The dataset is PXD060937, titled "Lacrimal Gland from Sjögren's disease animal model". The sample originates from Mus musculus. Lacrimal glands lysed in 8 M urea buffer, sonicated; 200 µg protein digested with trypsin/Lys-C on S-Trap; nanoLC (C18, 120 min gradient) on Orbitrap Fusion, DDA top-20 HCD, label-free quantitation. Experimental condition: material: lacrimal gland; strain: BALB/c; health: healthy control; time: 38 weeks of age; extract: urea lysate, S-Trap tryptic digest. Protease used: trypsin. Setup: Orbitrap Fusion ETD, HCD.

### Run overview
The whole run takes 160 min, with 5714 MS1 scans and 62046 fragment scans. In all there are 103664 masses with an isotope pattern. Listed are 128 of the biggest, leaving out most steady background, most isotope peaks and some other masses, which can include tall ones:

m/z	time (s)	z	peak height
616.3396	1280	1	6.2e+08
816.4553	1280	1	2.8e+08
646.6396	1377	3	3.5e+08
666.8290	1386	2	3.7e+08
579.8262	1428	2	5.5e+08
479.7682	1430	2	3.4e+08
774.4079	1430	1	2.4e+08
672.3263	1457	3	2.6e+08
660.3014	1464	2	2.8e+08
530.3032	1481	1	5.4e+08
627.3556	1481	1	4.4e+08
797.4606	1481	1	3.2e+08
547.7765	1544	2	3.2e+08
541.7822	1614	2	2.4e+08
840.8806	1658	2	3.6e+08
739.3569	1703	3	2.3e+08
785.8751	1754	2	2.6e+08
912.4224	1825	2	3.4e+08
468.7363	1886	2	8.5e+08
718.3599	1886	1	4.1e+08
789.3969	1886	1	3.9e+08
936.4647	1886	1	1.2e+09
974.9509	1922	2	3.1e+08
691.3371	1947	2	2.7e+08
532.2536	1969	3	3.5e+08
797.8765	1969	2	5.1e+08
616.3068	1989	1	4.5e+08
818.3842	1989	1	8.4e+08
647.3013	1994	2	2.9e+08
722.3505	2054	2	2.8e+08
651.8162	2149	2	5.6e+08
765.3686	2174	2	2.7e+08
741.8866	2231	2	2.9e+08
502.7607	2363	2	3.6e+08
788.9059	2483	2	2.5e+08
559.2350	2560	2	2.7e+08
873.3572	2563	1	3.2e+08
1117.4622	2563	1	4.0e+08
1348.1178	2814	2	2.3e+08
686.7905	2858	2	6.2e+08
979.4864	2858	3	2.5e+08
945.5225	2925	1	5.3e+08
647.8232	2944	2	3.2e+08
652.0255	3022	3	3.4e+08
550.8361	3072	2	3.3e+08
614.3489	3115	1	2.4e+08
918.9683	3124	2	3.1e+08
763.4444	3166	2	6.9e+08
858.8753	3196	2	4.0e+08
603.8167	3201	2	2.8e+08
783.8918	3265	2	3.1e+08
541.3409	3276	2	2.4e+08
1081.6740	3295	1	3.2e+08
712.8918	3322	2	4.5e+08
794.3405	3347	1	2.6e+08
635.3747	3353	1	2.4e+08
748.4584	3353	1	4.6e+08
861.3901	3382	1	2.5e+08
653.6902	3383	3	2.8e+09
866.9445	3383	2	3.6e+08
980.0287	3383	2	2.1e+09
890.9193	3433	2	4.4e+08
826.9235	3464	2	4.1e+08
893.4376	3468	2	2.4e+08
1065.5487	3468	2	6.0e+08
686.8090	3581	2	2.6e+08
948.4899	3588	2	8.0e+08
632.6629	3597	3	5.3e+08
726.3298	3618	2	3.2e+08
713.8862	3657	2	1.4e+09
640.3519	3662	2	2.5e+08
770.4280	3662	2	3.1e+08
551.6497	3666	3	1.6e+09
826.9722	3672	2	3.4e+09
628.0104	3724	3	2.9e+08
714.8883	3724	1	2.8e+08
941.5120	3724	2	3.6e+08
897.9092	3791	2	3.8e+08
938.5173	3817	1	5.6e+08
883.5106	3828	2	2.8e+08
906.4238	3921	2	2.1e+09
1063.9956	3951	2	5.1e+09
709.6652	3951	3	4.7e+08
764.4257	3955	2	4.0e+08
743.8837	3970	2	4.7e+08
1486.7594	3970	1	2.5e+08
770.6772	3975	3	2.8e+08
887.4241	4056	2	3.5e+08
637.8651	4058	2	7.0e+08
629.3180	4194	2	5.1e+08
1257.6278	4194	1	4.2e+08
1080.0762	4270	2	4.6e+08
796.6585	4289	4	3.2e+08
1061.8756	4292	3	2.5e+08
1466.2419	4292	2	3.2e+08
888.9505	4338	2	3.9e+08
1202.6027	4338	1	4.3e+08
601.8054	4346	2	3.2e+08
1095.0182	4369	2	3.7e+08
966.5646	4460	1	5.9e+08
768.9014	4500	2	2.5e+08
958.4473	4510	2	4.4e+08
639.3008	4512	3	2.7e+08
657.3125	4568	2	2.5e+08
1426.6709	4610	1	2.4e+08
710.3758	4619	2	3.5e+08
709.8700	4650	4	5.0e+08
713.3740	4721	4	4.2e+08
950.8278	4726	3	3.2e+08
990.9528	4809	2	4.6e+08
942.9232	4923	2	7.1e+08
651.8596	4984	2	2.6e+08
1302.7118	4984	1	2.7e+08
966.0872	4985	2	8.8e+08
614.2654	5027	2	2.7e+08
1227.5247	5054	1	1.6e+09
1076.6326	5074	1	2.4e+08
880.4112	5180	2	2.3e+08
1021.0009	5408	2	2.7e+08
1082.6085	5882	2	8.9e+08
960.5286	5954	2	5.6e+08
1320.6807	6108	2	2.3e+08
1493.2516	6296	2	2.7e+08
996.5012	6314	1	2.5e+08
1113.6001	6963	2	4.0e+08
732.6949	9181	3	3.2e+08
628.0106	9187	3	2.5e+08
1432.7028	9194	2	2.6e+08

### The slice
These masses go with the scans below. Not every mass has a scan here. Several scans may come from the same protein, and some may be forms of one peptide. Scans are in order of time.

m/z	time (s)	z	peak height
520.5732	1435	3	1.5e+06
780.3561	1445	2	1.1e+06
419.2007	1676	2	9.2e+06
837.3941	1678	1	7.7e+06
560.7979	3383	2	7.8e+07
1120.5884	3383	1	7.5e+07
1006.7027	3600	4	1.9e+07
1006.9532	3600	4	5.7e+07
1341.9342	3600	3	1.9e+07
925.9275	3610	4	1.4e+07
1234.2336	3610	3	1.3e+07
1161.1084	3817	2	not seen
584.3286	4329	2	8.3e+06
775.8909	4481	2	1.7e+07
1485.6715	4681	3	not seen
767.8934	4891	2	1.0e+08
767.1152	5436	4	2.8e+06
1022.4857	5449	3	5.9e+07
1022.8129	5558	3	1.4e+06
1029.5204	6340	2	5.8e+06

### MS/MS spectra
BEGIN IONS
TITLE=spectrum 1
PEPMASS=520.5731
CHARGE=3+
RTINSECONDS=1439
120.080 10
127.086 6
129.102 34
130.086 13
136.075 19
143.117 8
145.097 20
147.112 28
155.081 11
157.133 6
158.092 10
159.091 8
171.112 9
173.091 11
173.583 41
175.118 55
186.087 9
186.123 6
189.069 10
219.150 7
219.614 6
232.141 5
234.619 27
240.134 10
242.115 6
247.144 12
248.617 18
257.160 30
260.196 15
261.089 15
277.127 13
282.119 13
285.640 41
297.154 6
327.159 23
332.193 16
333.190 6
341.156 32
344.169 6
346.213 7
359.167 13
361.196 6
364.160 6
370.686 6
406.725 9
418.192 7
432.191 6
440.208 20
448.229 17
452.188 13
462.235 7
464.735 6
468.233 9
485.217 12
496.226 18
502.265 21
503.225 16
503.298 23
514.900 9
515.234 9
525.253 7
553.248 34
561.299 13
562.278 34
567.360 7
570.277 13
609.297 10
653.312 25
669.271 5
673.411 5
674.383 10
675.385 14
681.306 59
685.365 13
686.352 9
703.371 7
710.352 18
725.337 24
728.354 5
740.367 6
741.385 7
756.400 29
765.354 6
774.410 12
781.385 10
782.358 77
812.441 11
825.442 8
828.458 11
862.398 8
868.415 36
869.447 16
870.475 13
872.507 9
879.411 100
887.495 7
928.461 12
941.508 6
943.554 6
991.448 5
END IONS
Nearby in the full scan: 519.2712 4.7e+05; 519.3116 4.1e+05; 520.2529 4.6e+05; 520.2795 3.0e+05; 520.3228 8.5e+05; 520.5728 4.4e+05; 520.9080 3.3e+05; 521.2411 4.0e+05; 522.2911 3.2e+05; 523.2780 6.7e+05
Assigned peaks: 175.12 is y1; 361.20 is y2; 448.23 is y3; 562.28 is y4; 725.34 is y5; 782.36 is y6; 879.41 is y7; 440.21 is y7^2+; 359.17 is b3; 496.23 is b4; 248.62 is b4^2+; 553.25 is b5; 277.13 is b5^2+; 681.31 is b6; 341.16 is b6^2+; 418.19 is b8^2+; 158.09 is y1-17; 344.17 is y2-17; 468.23 is a4; 525.25 is a5; 653.31 is a6; 514.90 is precursor-17^3+; 432.19 is internal PGYN; 136.08 is imm. Y; 159.09 is imm. W; 515.23 is precursor-17^3+ 13C
Leading candidate: SRDHGQPGYNSWR
Match probability: 99%

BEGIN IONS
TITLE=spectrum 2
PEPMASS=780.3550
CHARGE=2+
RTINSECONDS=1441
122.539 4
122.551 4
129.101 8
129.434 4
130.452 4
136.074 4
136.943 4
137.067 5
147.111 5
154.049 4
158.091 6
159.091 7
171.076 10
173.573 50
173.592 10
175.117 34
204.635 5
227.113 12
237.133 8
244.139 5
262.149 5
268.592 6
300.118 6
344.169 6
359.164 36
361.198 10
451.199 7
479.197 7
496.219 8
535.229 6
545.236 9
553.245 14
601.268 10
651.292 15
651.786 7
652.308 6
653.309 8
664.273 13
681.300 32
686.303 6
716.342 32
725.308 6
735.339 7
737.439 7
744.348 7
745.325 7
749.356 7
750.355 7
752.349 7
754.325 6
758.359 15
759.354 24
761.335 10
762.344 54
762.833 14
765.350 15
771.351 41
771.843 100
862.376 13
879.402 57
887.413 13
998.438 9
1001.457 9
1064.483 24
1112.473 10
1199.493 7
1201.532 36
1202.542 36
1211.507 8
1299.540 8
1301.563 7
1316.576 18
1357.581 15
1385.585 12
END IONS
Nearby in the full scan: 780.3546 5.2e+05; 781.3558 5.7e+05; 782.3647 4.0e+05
The same neutral mass as scan 1, at another charge and at about the same time. Shared peaks include that scan's b3, b4, b5, b6, y1, y2 and y7.
Assigned peaks: 175.12 is y1; 361.20 is y2; 879.40 is y7; 1064.48 is y9; 1201.53 is y10; 601.27 is y10^2+; 1316.58 is y11; 244.14 is b2; 359.16 is b3; 496.22 is b4; 553.25 is b5; 681.30 is b6; 998.44 is b9; 1112.47 is b10; 1199.49 is b11; 1385.59 is b12; 158.09 is y1-17; 344.17 is y2-17; 545.24 is y4-17; 862.38 is y7-17; 1299.54 is y11-17; 227.11 is b2-17; 479.20 is b4-17; 535.23 is b5-18; 664.27 is b6-17; 761.34 is b7-17; 653.31 is a6; 771.35 is precursor-18^2+; 771.84 is precursor-17^2+; 136.07 is imm. Y; 159.09 is imm. W; 1202.54 is y10 13C
Leading candidate: SRDHGQPGYNSWR
Match probability: 99%

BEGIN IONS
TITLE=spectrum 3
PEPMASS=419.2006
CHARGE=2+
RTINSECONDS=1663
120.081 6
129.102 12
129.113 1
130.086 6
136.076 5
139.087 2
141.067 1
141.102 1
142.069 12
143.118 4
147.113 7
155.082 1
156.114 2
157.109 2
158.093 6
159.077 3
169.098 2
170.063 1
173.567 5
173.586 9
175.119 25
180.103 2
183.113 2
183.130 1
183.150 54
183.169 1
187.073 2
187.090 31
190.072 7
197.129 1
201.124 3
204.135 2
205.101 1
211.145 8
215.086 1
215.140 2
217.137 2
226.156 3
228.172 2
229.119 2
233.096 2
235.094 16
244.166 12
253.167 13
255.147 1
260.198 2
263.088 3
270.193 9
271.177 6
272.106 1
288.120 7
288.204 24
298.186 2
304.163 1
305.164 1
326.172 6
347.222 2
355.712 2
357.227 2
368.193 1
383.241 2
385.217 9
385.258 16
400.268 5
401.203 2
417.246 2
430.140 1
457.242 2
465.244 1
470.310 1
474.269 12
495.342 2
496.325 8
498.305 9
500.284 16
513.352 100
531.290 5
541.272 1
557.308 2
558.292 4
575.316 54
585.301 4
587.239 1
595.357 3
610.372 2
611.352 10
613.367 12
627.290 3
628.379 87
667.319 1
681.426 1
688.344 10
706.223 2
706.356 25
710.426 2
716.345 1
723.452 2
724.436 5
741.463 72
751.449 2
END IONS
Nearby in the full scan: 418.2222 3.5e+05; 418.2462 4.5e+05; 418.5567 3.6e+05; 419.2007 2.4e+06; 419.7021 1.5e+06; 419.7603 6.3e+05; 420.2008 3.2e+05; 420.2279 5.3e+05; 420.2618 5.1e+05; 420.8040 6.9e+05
Assigned peaks: 175.12 is y1; 288.20 is y2; 417.25 is y3; 474.27 is y4; 575.32 is y5; 706.36 is y6; 263.09 is b2; 157.11 is y1-18; 158.09 is y1-17; 270.19 is y2-18; 271.18 is y2-17; 457.24 is y4-17; 557.31 is y5-18; 558.29 is y5-17; 688.34 is y6-18; 235.09 is a2; 288.12 is internal TGE; 401.20 is internal TGEL; 129.11 is imm. R
Leading candidate: MMTGELR
Match probability: 99%

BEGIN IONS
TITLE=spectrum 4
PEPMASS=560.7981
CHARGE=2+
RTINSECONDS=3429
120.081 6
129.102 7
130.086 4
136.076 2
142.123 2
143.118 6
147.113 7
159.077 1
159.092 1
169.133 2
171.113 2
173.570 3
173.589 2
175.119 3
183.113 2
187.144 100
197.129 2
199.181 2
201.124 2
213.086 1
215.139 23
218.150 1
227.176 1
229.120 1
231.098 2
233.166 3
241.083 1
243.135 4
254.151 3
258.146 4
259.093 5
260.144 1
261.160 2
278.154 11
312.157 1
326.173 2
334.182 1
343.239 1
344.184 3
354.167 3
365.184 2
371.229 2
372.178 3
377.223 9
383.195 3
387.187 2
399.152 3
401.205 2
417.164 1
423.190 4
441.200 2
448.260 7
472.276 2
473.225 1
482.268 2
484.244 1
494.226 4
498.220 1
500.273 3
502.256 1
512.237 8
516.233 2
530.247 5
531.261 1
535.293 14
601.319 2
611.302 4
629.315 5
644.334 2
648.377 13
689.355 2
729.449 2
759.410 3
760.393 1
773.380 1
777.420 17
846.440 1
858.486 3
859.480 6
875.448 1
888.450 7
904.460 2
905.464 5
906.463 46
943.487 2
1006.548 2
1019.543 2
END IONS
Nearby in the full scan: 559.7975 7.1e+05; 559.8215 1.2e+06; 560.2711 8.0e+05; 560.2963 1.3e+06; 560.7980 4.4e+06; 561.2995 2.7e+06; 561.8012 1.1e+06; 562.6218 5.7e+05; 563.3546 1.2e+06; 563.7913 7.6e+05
Assigned peaks: 147.11 is y1; 278.15 is y2; 377.22 is y3; 448.26 is y4; 535.29 is y5; 648.38 is y6; 777.42 is y7; 906.46 is y8; 1019.54 is y9; 215.14 is b2; 344.18 is b3; 473.23 is b4; 129.10 is y1-18; 130.09 is y1-17; 260.14 is y2-18; 759.41 is y7-18; 760.39 is y7-17; 888.45 is y8-18; 197.13 is b2-18; 326.17 is b3-18; 187.14 is a2; 143.12 is internal AV-28; 159.08 is internal SA; 171.11 is internal AV; 183.11 is internal LS-18; 201.12 is internal LS; 231.10 is internal EE-28; 241.08 is internal EE-18; 243.14 is internal LE; 258.15 is internal SAV; 259.09 is internal EE; 354.17 is internal LEE-18; 371.23 is internal LSAV; 372.18 is internal LEE; 401.21 is internal ELSA
Leading candidate: TLEELSAVMK
Match probability: 99%

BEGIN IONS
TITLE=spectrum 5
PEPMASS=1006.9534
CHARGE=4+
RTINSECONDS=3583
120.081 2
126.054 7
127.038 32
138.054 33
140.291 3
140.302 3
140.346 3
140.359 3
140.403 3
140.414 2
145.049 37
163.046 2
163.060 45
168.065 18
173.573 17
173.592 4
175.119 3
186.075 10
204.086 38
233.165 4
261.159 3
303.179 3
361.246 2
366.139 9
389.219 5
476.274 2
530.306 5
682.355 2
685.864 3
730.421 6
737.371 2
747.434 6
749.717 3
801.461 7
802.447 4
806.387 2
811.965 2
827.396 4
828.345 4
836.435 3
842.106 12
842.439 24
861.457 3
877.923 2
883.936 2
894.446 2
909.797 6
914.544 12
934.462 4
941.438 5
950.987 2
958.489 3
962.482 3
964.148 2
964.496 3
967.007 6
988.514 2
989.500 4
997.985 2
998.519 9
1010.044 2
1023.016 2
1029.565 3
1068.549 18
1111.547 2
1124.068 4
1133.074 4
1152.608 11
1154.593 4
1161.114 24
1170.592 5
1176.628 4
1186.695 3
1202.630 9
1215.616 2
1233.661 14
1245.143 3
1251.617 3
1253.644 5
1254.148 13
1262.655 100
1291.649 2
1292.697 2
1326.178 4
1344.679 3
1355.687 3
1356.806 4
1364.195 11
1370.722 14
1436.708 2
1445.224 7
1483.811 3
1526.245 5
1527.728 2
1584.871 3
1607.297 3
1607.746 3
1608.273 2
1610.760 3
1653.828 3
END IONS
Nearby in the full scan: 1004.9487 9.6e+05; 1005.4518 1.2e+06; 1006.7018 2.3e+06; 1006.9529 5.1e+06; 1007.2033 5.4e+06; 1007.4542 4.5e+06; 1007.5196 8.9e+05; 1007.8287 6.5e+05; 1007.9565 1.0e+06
Assigned peaks: 175.12 is y1; 303.18 is y2; 530.31 is y4; 730.42 is y6; 801.46 is y7; 914.54 is y8; 1029.57 is y9; 1176.63 is y10; 1233.66 is y11; 1370.72 is y12; 685.86 is y12^2+; 1483.81 is y13; 1584.87 is y14; 861.46 is y15^2+; 967.01 is y17^2+; 261.16 is b2; 389.22 is b3; 737.37 is b6; 958.49 is y17-17^2+; 233.17 is a2; 138.05 is HexNAc fragment; 168.07 is HexNAc-2H2O; 186.08 is HexNAc-H2O; 204.09 is HexNAc; 366.14 is HexHexNAc; 842.11 is Y1^3+; 909.80 is Y2^3+; 1161.11 is Y0^2+; 1262.66 is Y1^2+; 1364.20 is Y2^2+; 1445.22 is Y3^2+; 1526.25 is Y4^2+; 120.08 is imm. F; 842.44 is Y1^3+ 13C
Leading candidate: LFQPN(+1702.58)HTIHGFDLASINIQR at M+1
Match probability: 90%

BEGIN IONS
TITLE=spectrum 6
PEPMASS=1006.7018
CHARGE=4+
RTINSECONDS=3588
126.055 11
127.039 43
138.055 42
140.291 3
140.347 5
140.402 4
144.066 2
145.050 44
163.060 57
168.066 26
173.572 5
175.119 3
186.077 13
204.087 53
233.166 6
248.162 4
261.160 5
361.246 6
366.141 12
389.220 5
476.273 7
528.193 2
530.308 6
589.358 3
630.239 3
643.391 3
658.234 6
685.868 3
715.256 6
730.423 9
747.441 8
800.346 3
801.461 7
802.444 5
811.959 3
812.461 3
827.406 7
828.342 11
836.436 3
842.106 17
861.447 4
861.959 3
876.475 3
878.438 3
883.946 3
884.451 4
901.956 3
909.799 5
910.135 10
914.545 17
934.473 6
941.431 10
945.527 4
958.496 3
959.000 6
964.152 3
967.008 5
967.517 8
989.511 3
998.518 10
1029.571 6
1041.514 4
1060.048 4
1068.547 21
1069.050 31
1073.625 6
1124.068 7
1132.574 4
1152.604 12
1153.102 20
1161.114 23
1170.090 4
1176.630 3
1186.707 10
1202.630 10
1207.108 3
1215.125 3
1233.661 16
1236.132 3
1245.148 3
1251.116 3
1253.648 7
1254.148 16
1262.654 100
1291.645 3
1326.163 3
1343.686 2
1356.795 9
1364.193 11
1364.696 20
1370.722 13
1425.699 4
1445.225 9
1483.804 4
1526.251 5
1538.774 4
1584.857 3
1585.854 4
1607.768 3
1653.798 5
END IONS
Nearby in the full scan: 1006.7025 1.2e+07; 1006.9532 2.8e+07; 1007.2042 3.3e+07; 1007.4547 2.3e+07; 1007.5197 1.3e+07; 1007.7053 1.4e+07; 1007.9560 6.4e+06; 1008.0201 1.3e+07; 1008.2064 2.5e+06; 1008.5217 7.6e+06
Assigned peaks: 175.12 is y1; 530.31 is y4; 643.39 is y5; 730.42 is y6; 801.46 is y7; 914.55 is y8; 1029.57 is y9; 1176.63 is y10; 1233.66 is y11; 1370.72 is y12; 685.87 is y12^2+; 1483.80 is y13; 1584.86 is y14; 967.01 is y17^2+; 261.16 is b2; 389.22 is b3; 958.50 is y17-17^2+; 934.47 is b8-17; 233.17 is a2; 138.06 is HexNAc fragment; 144.07 is HexNAc fragment; 168.07 is HexNAc-2H2O; 186.08 is HexNAc-H2O; 204.09 is HexNAc; 366.14 is HexHexNAc; 528.19 is Hex2HexNAc; 842.11 is Y1^3+; 909.80 is Y2^3+; 1161.11 is Y0^2+; 1262.65 is Y1^2+; 1364.19 is Y2^2+; 1445.23 is Y3^2+; 1526.25 is Y4^2+; 910.14 is Y2^3+ 13C; 959.00 is y17-17^2+ 13C; 967.52 is y17^2+ 13C; 1364.70 is Y2^2+ 13C; 1585.85 is y14 13C
Leading candidate: LFQPN(+1702.58)HTIHGFDLASINIQR
Match probability: 90%

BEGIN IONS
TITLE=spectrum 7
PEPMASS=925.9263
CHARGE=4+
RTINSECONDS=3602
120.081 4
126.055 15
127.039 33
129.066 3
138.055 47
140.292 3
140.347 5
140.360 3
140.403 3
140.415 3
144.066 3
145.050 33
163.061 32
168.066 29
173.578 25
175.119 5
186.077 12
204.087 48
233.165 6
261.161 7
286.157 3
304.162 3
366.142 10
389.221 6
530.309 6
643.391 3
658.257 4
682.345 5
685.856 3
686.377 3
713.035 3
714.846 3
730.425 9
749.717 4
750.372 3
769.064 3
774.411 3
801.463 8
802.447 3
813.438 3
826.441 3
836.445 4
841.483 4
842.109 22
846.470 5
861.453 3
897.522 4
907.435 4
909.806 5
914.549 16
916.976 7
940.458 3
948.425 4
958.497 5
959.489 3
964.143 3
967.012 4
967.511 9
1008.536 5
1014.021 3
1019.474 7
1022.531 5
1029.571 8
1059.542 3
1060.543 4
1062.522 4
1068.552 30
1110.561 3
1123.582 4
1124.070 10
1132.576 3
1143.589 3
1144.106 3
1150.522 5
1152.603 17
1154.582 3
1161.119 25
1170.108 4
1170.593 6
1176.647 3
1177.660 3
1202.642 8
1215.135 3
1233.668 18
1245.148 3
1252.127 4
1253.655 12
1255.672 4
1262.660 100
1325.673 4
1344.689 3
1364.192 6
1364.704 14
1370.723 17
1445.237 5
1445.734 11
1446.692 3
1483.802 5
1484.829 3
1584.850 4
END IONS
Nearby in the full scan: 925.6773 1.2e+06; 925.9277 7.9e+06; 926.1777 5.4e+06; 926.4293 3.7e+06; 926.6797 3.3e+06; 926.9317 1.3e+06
Assigned peaks: 175.12 is y1; 530.31 is y4; 643.39 is y5; 730.43 is y6; 801.46 is y7; 914.55 is y8; 1029.57 is y9; 1176.65 is y10; 1233.67 is y11; 1370.72 is y12; 685.86 is y12^2+; 1483.80 is y13; 1584.85 is y14; 861.45 is y15^2+; 967.01 is y17^2+; 261.16 is b2; 389.22 is b3; 897.52 is y8-17; 958.50 is y17-17^2+; 1022.53 is y18-17^2+; 233.17 is a2; 138.06 is HexNAc fragment; 144.07 is HexNAc fragment; 168.07 is HexNAc-2H2O; 186.08 is HexNAc-H2O; 204.09 is HexNAc; 366.14 is HexHexNAc; 774.41 is Y0^3+; 842.11 is Y1^3+; 909.81 is Y2^3+; 1161.12 is Y0^2+; 1262.66 is Y1^2+; 1364.19 is Y2^2+; 1445.24 is Y3^2+; 120.08 is imm. F; 967.51 is y17^2+ 13C; 1177.66 is y10 13C; 1364.70 is Y2^2+ 13C; 1445.73 is Y3^2+ 13C
Leading candidate: LFQPN(+1378.48)HTIHGFDLASINIQR at M+1
Match probability: 90%

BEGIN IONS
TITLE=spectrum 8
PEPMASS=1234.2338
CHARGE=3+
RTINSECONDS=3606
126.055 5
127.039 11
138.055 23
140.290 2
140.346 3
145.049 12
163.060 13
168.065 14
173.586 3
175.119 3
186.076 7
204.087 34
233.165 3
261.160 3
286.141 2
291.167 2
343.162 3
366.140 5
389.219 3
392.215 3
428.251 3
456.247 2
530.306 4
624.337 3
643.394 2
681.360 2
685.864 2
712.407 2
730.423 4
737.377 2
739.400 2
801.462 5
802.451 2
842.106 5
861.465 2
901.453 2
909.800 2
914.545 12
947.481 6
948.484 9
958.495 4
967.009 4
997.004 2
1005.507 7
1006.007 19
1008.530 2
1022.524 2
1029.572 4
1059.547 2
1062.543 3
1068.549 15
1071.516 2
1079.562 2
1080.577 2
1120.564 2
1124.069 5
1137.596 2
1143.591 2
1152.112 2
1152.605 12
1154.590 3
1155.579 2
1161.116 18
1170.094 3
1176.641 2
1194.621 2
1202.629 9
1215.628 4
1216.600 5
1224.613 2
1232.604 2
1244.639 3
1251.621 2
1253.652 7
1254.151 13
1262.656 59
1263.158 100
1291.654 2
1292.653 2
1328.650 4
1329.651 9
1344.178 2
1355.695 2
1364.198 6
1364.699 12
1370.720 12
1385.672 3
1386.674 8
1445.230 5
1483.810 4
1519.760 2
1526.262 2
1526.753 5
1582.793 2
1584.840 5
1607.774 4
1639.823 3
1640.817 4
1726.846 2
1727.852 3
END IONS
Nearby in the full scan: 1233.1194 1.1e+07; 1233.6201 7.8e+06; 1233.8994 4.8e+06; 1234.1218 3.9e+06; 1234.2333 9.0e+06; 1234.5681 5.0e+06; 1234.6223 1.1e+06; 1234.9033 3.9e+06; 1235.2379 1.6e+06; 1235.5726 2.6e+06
Assigned peaks: 175.12 is y1; 530.31 is y4; 643.39 is y5; 730.42 is y6; 801.46 is y7; 914.55 is y8; 1029.57 is y9; 1176.64 is y10; 1370.72 is y12; 685.86 is y12^2+; 1483.81 is y13; 1584.84 is y14; 861.47 is y15^2+; 967.01 is y17^2+; 261.16 is b2; 389.22 is b3; 737.38 is b6; 1292.65 is b11; 712.41 is y6-18; 958.50 is y17-17^2+; 1022.52 is y18-17^2+; 233.17 is a2; 138.06 is HexNAc fragment; 168.07 is HexNAc-2H2O; 186.08 is HexNAc-H2O; 204.09 is HexNAc; 366.14 is HexHexNAc; 842.11 is Y1^3+; 909.80 is Y2^3+; 1161.12 is Y0^2+; 1262.66 is Y1^2+; 1364.20 is Y2^2+; 1445.23 is Y3^2+; 1526.26 is Y4^2+; 428.25 is internal SINI; 1263.16 is Y1^2+ 13C; 1364.70 is Y2^2+ 13C; 1526.75 is Y4^2+ 13C
Leading candidate: LFQPN(+1378.48)HTIHGFDLASINIQR at M+1
Match probability: 90%

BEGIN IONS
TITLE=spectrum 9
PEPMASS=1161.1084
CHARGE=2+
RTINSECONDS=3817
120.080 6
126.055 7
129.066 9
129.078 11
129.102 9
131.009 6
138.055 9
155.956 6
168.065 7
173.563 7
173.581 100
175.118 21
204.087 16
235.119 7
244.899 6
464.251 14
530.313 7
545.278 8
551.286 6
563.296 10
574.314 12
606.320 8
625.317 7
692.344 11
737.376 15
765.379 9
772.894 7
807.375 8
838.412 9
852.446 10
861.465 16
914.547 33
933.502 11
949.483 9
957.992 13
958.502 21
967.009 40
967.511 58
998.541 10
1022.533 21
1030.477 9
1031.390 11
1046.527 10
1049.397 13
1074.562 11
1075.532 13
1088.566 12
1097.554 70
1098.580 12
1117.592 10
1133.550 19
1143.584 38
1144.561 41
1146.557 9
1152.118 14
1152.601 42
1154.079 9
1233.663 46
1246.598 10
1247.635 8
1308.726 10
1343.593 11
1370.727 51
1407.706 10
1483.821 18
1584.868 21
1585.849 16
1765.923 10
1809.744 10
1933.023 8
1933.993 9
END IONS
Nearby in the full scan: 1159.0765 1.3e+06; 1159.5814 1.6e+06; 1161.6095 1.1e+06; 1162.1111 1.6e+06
Assigned peaks: 175.12 is y1; 530.31 is y4; 914.55 is y8; 1233.66 is y11; 1370.73 is y12; 1483.82 is y13; 1584.87 is y14; 861.47 is y15^2+; 1933.02 is y17; 967.01 is y17^2+; 737.38 is b6; 838.41 is b7; 1088.57 is b9; 1407.71 is b12; 852.45 is y15-18^2+; 957.99 is y17-18^2+; 958.50 is y17-17^2+; 1022.53 is y18-17^2+; 933.50 is b8-18; 1152.12 is precursor-18^2+; 1152.60 is precursor-17^2+; 563.30 is internal PNHTI; 120.08 is imm. F; 967.51 is y17^2+ 13C
Leading candidate: LFQPNHTIHGFDLASINIQR
Match probability: 90%

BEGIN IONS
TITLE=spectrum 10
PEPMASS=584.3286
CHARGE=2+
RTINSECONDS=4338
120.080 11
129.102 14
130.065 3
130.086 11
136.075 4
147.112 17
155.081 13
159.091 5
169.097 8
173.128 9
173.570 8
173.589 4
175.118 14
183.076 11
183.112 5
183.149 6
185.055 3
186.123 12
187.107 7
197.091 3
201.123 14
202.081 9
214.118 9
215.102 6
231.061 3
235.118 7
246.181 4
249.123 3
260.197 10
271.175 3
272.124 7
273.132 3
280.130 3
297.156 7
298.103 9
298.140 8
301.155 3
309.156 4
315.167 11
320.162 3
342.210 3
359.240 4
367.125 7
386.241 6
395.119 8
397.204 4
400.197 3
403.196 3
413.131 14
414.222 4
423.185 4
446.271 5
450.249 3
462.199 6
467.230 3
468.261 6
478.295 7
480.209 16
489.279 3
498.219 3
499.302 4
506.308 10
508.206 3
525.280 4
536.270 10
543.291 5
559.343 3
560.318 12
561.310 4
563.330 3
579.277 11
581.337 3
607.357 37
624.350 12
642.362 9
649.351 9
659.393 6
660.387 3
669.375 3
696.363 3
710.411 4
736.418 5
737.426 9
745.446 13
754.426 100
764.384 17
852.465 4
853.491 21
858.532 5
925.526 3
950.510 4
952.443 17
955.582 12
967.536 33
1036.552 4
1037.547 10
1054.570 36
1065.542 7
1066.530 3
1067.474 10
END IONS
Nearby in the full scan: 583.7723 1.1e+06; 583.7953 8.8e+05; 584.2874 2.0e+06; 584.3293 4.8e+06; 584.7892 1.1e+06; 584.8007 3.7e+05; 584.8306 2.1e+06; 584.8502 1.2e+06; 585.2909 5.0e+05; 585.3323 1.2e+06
Assigned peaks: 175.12 is y1; 359.24 is y3; 506.31 is y4; 607.36 is y5; 754.43 is y6; 853.49 is y7; 967.54 is y8; 1054.57 is y9; 201.12 is b2; 315.17 is b3; 271.18 is y2-17; 342.21 is y3-17; 489.28 is y4-17; 736.42 is y6-18; 950.51 is y8-17; 1036.55 is y9-18; 1037.55 is y9-17; 183.11 is b2-18; 297.16 is b3-18; 298.14 is b3-17; 543.29 is b5-18; 173.13 is a2; 186.12 is internal NV-28; 202.08 is internal SN; 214.12 is internal NV; 249.12 is internal FT; 320.16 is internal TFA; 467.23 is internal FTFA; 120.08 is imm. F
Leading candidate: ISNVFTFALR
Match probability: 99%

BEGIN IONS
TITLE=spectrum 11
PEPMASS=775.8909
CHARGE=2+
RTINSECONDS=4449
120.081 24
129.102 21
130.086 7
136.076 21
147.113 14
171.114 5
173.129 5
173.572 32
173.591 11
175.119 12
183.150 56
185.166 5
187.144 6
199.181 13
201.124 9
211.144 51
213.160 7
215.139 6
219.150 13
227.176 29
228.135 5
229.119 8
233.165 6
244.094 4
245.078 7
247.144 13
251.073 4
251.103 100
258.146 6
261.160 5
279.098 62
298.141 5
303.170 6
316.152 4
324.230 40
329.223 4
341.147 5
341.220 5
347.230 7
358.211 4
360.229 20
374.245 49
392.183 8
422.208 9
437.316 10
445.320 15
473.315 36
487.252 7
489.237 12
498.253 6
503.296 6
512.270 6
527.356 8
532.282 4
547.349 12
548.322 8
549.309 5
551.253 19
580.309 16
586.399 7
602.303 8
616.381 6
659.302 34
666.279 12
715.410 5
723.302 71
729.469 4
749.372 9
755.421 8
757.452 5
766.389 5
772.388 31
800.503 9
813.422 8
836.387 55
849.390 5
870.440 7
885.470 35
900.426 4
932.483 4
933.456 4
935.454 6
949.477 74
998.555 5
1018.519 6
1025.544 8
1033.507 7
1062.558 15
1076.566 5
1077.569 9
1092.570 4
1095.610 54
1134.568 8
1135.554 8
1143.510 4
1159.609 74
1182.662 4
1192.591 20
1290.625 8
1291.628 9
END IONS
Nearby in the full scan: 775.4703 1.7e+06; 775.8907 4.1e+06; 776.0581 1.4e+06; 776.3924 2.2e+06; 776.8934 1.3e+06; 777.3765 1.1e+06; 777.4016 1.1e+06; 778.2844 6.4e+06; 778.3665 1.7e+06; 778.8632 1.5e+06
Assigned peaks: 147.11 is y1; 422.21 is y3; 551.25 is y4; 666.28 is y5; 723.30 is y6; 836.39 is y7; 949.48 is y8; 1062.56 is y9; 1159.61 is y10; 580.31 is y10^2+; 279.10 is b2; 392.18 is b3; 489.24 is b4; 715.41 is b6; 129.10 is y1-18; 130.09 is y1-17; 258.15 is y2-17; 358.21 is y3-64; 487.25 is y4-64; 659.30 is y6-64; 772.39 is y7-64; 885.47 is y8-64; 998.56 is y9-64; 1095.61 is y10-64; 251.10 is a2; 324.23 is internal LPI; 437.32 is internal LPIL; 136.08 is imm. Y
Leading candidate: DYLPILLGDEM(+15.99)QK
Match probability: 99%

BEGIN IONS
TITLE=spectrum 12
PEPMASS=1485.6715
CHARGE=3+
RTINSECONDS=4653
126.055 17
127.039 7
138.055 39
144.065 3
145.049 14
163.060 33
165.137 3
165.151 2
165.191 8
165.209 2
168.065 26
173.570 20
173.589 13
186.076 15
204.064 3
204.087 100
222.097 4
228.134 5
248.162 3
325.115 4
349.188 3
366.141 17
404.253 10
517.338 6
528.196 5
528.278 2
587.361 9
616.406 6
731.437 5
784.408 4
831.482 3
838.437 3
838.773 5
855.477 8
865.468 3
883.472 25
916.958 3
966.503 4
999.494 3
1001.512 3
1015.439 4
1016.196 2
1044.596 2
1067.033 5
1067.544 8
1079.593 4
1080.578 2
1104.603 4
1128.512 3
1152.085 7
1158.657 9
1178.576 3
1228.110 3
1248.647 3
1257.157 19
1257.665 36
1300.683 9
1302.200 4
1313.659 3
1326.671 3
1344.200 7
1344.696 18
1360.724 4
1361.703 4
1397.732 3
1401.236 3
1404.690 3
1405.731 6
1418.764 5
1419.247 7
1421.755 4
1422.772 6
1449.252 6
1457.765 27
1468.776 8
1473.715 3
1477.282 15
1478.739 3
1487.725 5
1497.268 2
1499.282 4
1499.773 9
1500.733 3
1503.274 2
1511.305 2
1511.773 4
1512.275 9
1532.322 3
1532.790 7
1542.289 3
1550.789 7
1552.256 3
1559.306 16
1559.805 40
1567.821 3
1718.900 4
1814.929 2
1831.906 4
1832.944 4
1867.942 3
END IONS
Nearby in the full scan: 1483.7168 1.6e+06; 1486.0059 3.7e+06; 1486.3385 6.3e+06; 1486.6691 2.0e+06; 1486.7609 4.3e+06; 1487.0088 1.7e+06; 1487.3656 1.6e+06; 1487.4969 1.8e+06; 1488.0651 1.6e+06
Assigned peaks: 587.36 is y5; 831.48 is y7; 1044.60 is y9; 1158.66 is y10; 1360.72 is y12; 1831.91 is y16; 1001.51 is y18^2+; 1067.03 is y19^2+; 1152.09 is y21^2+; 1257.16 is y23^2+; 1300.68 is y24^2+; 1344.20 is y25^2+; 228.13 is b2; 1326.67 is b13; 1248.65 is y23-17^2+; 138.06 is HexNAc fragment; 144.07 is HexNAc fragment; 168.07 is HexNAc-2H2O; 186.08 is HexNAc-H2O; 204.09 is HexNAc; 366.14 is HexHexNAc; 528.20 is Hex2HexNAc; 1457.77 is Y0^2+; 1559.31 is Y1^2+; 1067.54 is y19^2+ 13C; 1257.67 is y23^2+ 13C; 1344.70 is y25^2+ 13C; 1559.81 is Y1^2+ 13C
Leading candidate: N(+1540.53)LSSPLGLMAVNEEVSDNGRPFPPFVK
Match probability: 90%

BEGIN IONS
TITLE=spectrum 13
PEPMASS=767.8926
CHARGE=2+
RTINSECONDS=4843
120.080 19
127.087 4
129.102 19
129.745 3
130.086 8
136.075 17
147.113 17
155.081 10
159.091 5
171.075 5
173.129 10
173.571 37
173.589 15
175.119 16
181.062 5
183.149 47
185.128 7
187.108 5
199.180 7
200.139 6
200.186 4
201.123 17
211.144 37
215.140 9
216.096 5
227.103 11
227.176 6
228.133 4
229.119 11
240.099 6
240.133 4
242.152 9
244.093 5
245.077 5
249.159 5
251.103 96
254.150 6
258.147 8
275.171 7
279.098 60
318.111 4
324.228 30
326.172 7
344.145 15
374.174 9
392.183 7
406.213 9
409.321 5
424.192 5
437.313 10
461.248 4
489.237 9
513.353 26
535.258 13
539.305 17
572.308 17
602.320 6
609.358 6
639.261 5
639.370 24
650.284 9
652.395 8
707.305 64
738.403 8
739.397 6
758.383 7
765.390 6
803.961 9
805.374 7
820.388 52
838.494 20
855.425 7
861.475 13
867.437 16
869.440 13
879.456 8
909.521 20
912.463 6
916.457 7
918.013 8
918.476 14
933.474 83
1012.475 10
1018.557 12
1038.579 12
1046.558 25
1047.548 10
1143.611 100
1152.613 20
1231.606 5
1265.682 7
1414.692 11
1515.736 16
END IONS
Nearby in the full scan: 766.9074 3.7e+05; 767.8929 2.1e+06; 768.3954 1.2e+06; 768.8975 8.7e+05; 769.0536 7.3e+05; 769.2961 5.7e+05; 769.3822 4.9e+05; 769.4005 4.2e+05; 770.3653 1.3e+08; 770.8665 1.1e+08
Against scan 11, this peptide measures about 16.00 Da lighter. The peaks in common include scan 11's b2, b3, b4 and y1. Moved by the same mass: that scan's y3 to 406.21, y4 to 535.26, y5 to 650.28, y6 to 707.31, y7 to 820.39.
Assigned peaks: 147.11 is y1; 275.17 is y2; 406.21 is y3; 535.26 is y4; 650.28 is y5; 707.31 is y6; 820.39 is y7; 933.47 is y8; 1046.56 is y9; 1143.61 is y10; 572.31 is y10^2+; 279.10 is b2; 392.18 is b3; 489.24 is b4; 602.32 is b5; 129.10 is y1-18; 130.09 is y1-17; 258.15 is y2-17; 374.17 is b3-18; 251.10 is a2; 183.15 is internal LP-28; 199.18 is internal IL-28; 211.14 is internal LP; 227.18 is internal IL; 245.08 is internal DE; 324.23 is internal LPI; 437.31 is internal LPIL; 609.36 is internal PILLGD; 136.08 is imm. Y
Leading candidate: DYLPILLGDEMQK
Match probability: 99%

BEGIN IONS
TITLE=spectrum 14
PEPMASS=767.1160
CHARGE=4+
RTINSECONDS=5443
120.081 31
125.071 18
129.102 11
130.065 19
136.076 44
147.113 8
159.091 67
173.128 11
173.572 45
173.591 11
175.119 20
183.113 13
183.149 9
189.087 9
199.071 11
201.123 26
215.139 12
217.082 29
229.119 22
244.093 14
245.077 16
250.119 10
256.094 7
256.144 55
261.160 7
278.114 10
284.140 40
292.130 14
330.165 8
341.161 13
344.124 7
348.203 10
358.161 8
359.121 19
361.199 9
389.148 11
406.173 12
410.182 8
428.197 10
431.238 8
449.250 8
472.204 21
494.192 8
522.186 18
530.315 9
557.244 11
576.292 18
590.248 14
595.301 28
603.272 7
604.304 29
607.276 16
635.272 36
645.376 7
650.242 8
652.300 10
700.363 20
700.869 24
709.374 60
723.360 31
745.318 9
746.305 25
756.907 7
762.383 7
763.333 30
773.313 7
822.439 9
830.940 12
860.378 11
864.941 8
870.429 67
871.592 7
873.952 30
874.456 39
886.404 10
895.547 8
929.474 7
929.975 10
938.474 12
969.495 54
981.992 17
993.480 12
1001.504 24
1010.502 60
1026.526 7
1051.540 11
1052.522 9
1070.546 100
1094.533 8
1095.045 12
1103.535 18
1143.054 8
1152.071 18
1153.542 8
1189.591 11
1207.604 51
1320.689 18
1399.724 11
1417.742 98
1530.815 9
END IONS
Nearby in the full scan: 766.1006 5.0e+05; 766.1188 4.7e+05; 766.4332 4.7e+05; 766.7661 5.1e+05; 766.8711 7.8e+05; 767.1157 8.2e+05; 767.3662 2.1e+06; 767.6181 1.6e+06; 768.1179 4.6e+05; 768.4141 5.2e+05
Assigned peaks: 175.12 is y1; 361.20 is y2; 576.29 is y4; 723.36 is y5; 870.43 is y6; 969.50 is y7; 1070.55 is y8; 1207.60 is y9; 604.30 is y9^2+; 1320.69 is y10; 1417.74 is y11; 709.37 is y11^2+; 1530.82 is y12; 873.95 is y14^2+; 938.47 is y15^2+; 981.99 is y16^2+; 1010.50 is y17^2+; 1103.54 is y18^2+; 1152.07 is y19^2+; 229.12 is b2; 358.16 is b3; 472.20 is b4; 635.27 is b5; 763.33 is b6; 860.38 is b7; 1189.59 is y9-18; 595.30 is y9-18^2+; 1399.72 is y11-18; 700.36 is y11-18^2+; 756.91 is y12-18^2+; 864.94 is y14-18^2+; 929.47 is y15-18^2+; 1001.50 is y17-18^2+; 1094.53 is y18-18^2+; 1143.05 is y19-18^2+; 745.32 is b6-18; 746.31 is b6-17; 201.12 is a2; 330.17 is a3; 607.28 is a5; 189.09 is internal SE-28; 199.07 is internal SE-18; 217.08 is internal SE; 244.09 is internal EN; 245.08 is internal DE; 250.12 is internal NY-28; 256.14 is internal PW-28; 278.11 is internal NY; 284.14 is internal PW; 292.13 is internal YQ; 341.16 is internal PWG; 348.20 is internal PLH; 359.12 is internal DEN; 406.17 is internal NYQ; 428.20 is internal PWGS; 449.25 is internal PLHT; 522.19 is internal DENY; 120.08 is imm. F; 136.08 is imm. Y; 159.09 is imm. W; 700.87 is y11-18^2+ 13C; 874.46 is y14^2+ 13C; 929.98 is y15-18^2+ 13C
Leading candidate: LDENYQPWGSESELPLHTVFFNTWR
Match probability: 99%

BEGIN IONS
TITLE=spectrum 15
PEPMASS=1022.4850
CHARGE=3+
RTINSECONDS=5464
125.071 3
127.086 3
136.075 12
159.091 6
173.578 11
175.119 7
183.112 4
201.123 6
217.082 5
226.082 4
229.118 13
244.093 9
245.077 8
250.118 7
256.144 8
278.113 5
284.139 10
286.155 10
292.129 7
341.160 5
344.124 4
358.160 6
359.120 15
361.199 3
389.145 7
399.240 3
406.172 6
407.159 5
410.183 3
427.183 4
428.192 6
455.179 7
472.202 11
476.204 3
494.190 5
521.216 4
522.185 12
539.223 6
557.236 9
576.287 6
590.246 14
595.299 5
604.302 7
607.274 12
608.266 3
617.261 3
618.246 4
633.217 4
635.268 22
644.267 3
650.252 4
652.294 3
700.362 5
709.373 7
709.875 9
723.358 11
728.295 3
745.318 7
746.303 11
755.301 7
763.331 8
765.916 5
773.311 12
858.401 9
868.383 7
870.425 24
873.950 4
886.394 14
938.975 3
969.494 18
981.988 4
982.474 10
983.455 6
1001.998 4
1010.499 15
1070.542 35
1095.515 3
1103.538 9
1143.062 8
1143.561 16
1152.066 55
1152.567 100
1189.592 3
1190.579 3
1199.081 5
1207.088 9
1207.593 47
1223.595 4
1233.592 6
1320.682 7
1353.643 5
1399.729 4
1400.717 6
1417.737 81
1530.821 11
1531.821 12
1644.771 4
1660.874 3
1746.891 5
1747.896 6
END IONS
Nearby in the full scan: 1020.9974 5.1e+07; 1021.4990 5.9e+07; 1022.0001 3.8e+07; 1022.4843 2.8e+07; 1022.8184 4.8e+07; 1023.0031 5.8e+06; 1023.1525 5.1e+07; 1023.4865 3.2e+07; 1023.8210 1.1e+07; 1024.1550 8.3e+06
The same neutral mass as scan 14, in a different charge state and at about the same time. Shared peaks include that scan's y11, y11^2+, y12, y14^2+, y16^2+, y17^2+, y18^2+ and y19^2+.
Assigned peaks: 175.12 is y1; 361.20 is y2; 576.29 is y4; 723.36 is y5; 870.43 is y6; 969.49 is y7; 1070.54 is y8; 1207.59 is y9; 604.30 is y9^2+; 1320.68 is y10; 1417.74 is y11; 709.37 is y11^2+; 1530.82 is y12; 765.92 is y12^2+; 1746.89 is y14; 873.95 is y14^2+; 981.99 is y16^2+; 1010.50 is y17^2+; 1103.54 is y18^2+; 1152.07 is y19^2+; 229.12 is b2; 358.16 is b3; 472.20 is b4; 635.27 is b5; 763.33 is b6; 1189.59 is y9-18; 1190.58 is y9-17; 595.30 is y9-18^2+; 1399.73 is y11-18; 1400.72 is y11-17; 700.36 is y11-18^2+; 1143.06 is y19-18^2+; 1143.56 is y19-17^2+; 1207.09 is y20-18^2+; 455.18 is b4-17; 617.26 is b5-18; 618.25 is b5-17; 745.32 is b6-18; 746.30 is b6-17; 201.12 is a2; 607.27 is a5; 217.08 is internal SE; 226.08 is internal EN-18; 244.09 is internal EN; 245.08 is internal DE; 250.12 is internal NY-28; 256.14 is internal PW-28; 278.11 is internal NY; 284.14 is internal PW; 292.13 is internal YQ; 341.16 is internal PWG; 359.12 is internal DEN; 389.15 is internal ENY-18; 406.17 is internal NYQ; 407.16 is internal ENY; 428.19 is internal PWGS; 522.19 is internal DENY; 557.24 is internal PWGSE; 644.27 is internal PWGSES; 136.08 is imm. Y; 159.09 is imm. W; 709.88 is y11^2+ 13C; 1152.57 is y19^2+ 13C; 1531.82 is y12 13C; 1747.90 is y14 13C
Leading candidate: LDENYQPWGSESELPLHTVFFNTWR
Match probability: 99%

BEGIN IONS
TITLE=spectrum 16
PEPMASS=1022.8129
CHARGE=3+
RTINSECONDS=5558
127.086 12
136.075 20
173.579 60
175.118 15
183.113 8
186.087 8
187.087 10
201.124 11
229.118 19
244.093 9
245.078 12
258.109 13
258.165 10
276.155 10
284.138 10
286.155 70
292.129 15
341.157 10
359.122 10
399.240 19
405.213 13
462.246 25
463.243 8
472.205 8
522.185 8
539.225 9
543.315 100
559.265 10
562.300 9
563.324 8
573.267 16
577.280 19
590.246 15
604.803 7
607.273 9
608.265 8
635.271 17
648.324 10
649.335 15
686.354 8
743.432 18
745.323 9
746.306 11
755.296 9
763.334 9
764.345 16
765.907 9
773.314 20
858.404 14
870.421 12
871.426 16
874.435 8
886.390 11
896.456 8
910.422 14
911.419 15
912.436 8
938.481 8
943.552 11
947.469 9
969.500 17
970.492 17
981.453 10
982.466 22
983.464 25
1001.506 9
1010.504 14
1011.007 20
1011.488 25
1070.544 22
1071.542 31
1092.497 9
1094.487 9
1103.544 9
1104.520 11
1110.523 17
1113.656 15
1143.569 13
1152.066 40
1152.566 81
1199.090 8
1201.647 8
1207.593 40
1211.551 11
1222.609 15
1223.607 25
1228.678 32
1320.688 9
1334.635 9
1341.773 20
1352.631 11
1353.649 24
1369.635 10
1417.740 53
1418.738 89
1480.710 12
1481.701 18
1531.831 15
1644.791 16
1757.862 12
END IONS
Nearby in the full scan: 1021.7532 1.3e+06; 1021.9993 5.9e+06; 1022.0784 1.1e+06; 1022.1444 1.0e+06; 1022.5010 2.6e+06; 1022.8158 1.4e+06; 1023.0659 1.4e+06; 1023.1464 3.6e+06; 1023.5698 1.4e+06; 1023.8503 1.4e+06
Against scan 14, the neutral mass is about 0.98 Da heavier. Recurring here: scan 14's b2, b4, b5, b6 and y1. Moved by the same mass, divided by the ion's charge: scan 14's y4 to 577.28, y6 to 871.43, y7 to 970.49, y8 to 1071.54, y9^2+ to 604.80.
Assigned peaks: 175.12 is y1; 462.25 is y3; 577.28 is y4; 871.43 is y6; 970.49 is y7; 1071.54 is y8; 604.80 is y9^2+; 1418.74 is y11; 1531.83 is y12; 874.44 is y14^2+; 982.47 is y16^2+; 1011.01 is y17^2+; 1152.57 is y19^2+; 229.12 is b2; 472.21 is b4; 635.27 is b5; 763.33 is b6; 1353.65 is b23^2+; 559.27 is y4-18; 1143.57 is y19-18^2+; 1207.59 is y20-18^2+; 745.32 is b6-18; 746.31 is b6-17; 201.12 is a2; 359.12 is internal DEN; 136.08 is imm. Y
Leading candidate: LDENYQPWGSESELPLHTVFFN(+0.98)TWR
Match probability: 98%

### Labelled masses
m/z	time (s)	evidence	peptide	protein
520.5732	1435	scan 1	SRDHGQPGYNSWR	Lpo
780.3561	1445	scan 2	SRDHGQPGYNSWR	Lpo
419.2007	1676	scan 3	MMTGELR	Lpo
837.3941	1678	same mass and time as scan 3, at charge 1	MMTGELR	Lpo
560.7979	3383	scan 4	TLEELSAVMK	Lpo
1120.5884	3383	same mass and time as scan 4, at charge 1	TLEELSAVMK	Lpo
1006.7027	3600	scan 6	LFQPN(+1702.58)HTIHGFDLASINIQR	Lpo
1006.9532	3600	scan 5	LFQPN(+1702.58)HTIHGFDLASINIQR at M+1	Lpo
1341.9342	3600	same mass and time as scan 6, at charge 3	LFQPN(+1702.58)HTIHGFDLASINIQR	Lpo
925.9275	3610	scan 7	LFQPN(+1378.48)HTIHGFDLASINIQR at M+1	Lpo
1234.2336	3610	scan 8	LFQPN(+1378.48)HTIHGFDLASINIQR at M+1	Lpo
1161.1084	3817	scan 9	LFQPNHTIHGFDLASINIQR	Lpo
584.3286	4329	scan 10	ISNVFTFALR	Lpo
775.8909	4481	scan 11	DYLPILLGDEM(+15.99)QK	Lpo
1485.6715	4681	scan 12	N(+1540.53)LSSPLGLMAVNEEVSDNGRPFPPFVK	Lpo
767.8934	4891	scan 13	DYLPILLGDEMQK	Lpo
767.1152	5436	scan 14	LDENYQPWGSESELPLHTVFFNTWR	Lpo
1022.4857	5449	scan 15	LDENYQPWGSESELPLHTVFFNTWR	Lpo
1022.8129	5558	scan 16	LDENYQPWGSESELPLHTVFFN(+0.98)TWR	Lpo
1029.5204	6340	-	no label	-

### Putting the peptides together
- Scans 1, 2, 3, 4, 5, 6, 7, 8, 9, 10, 11, 12, 13, 14, 15 and 16: 8 peptides of Lactoperoxidase (Lpo, Q5SW46). These scans cover residues 320-346, 426-438, 454-463, 476-500, 527-533, 536-568 and 578-587 of its 710 residues.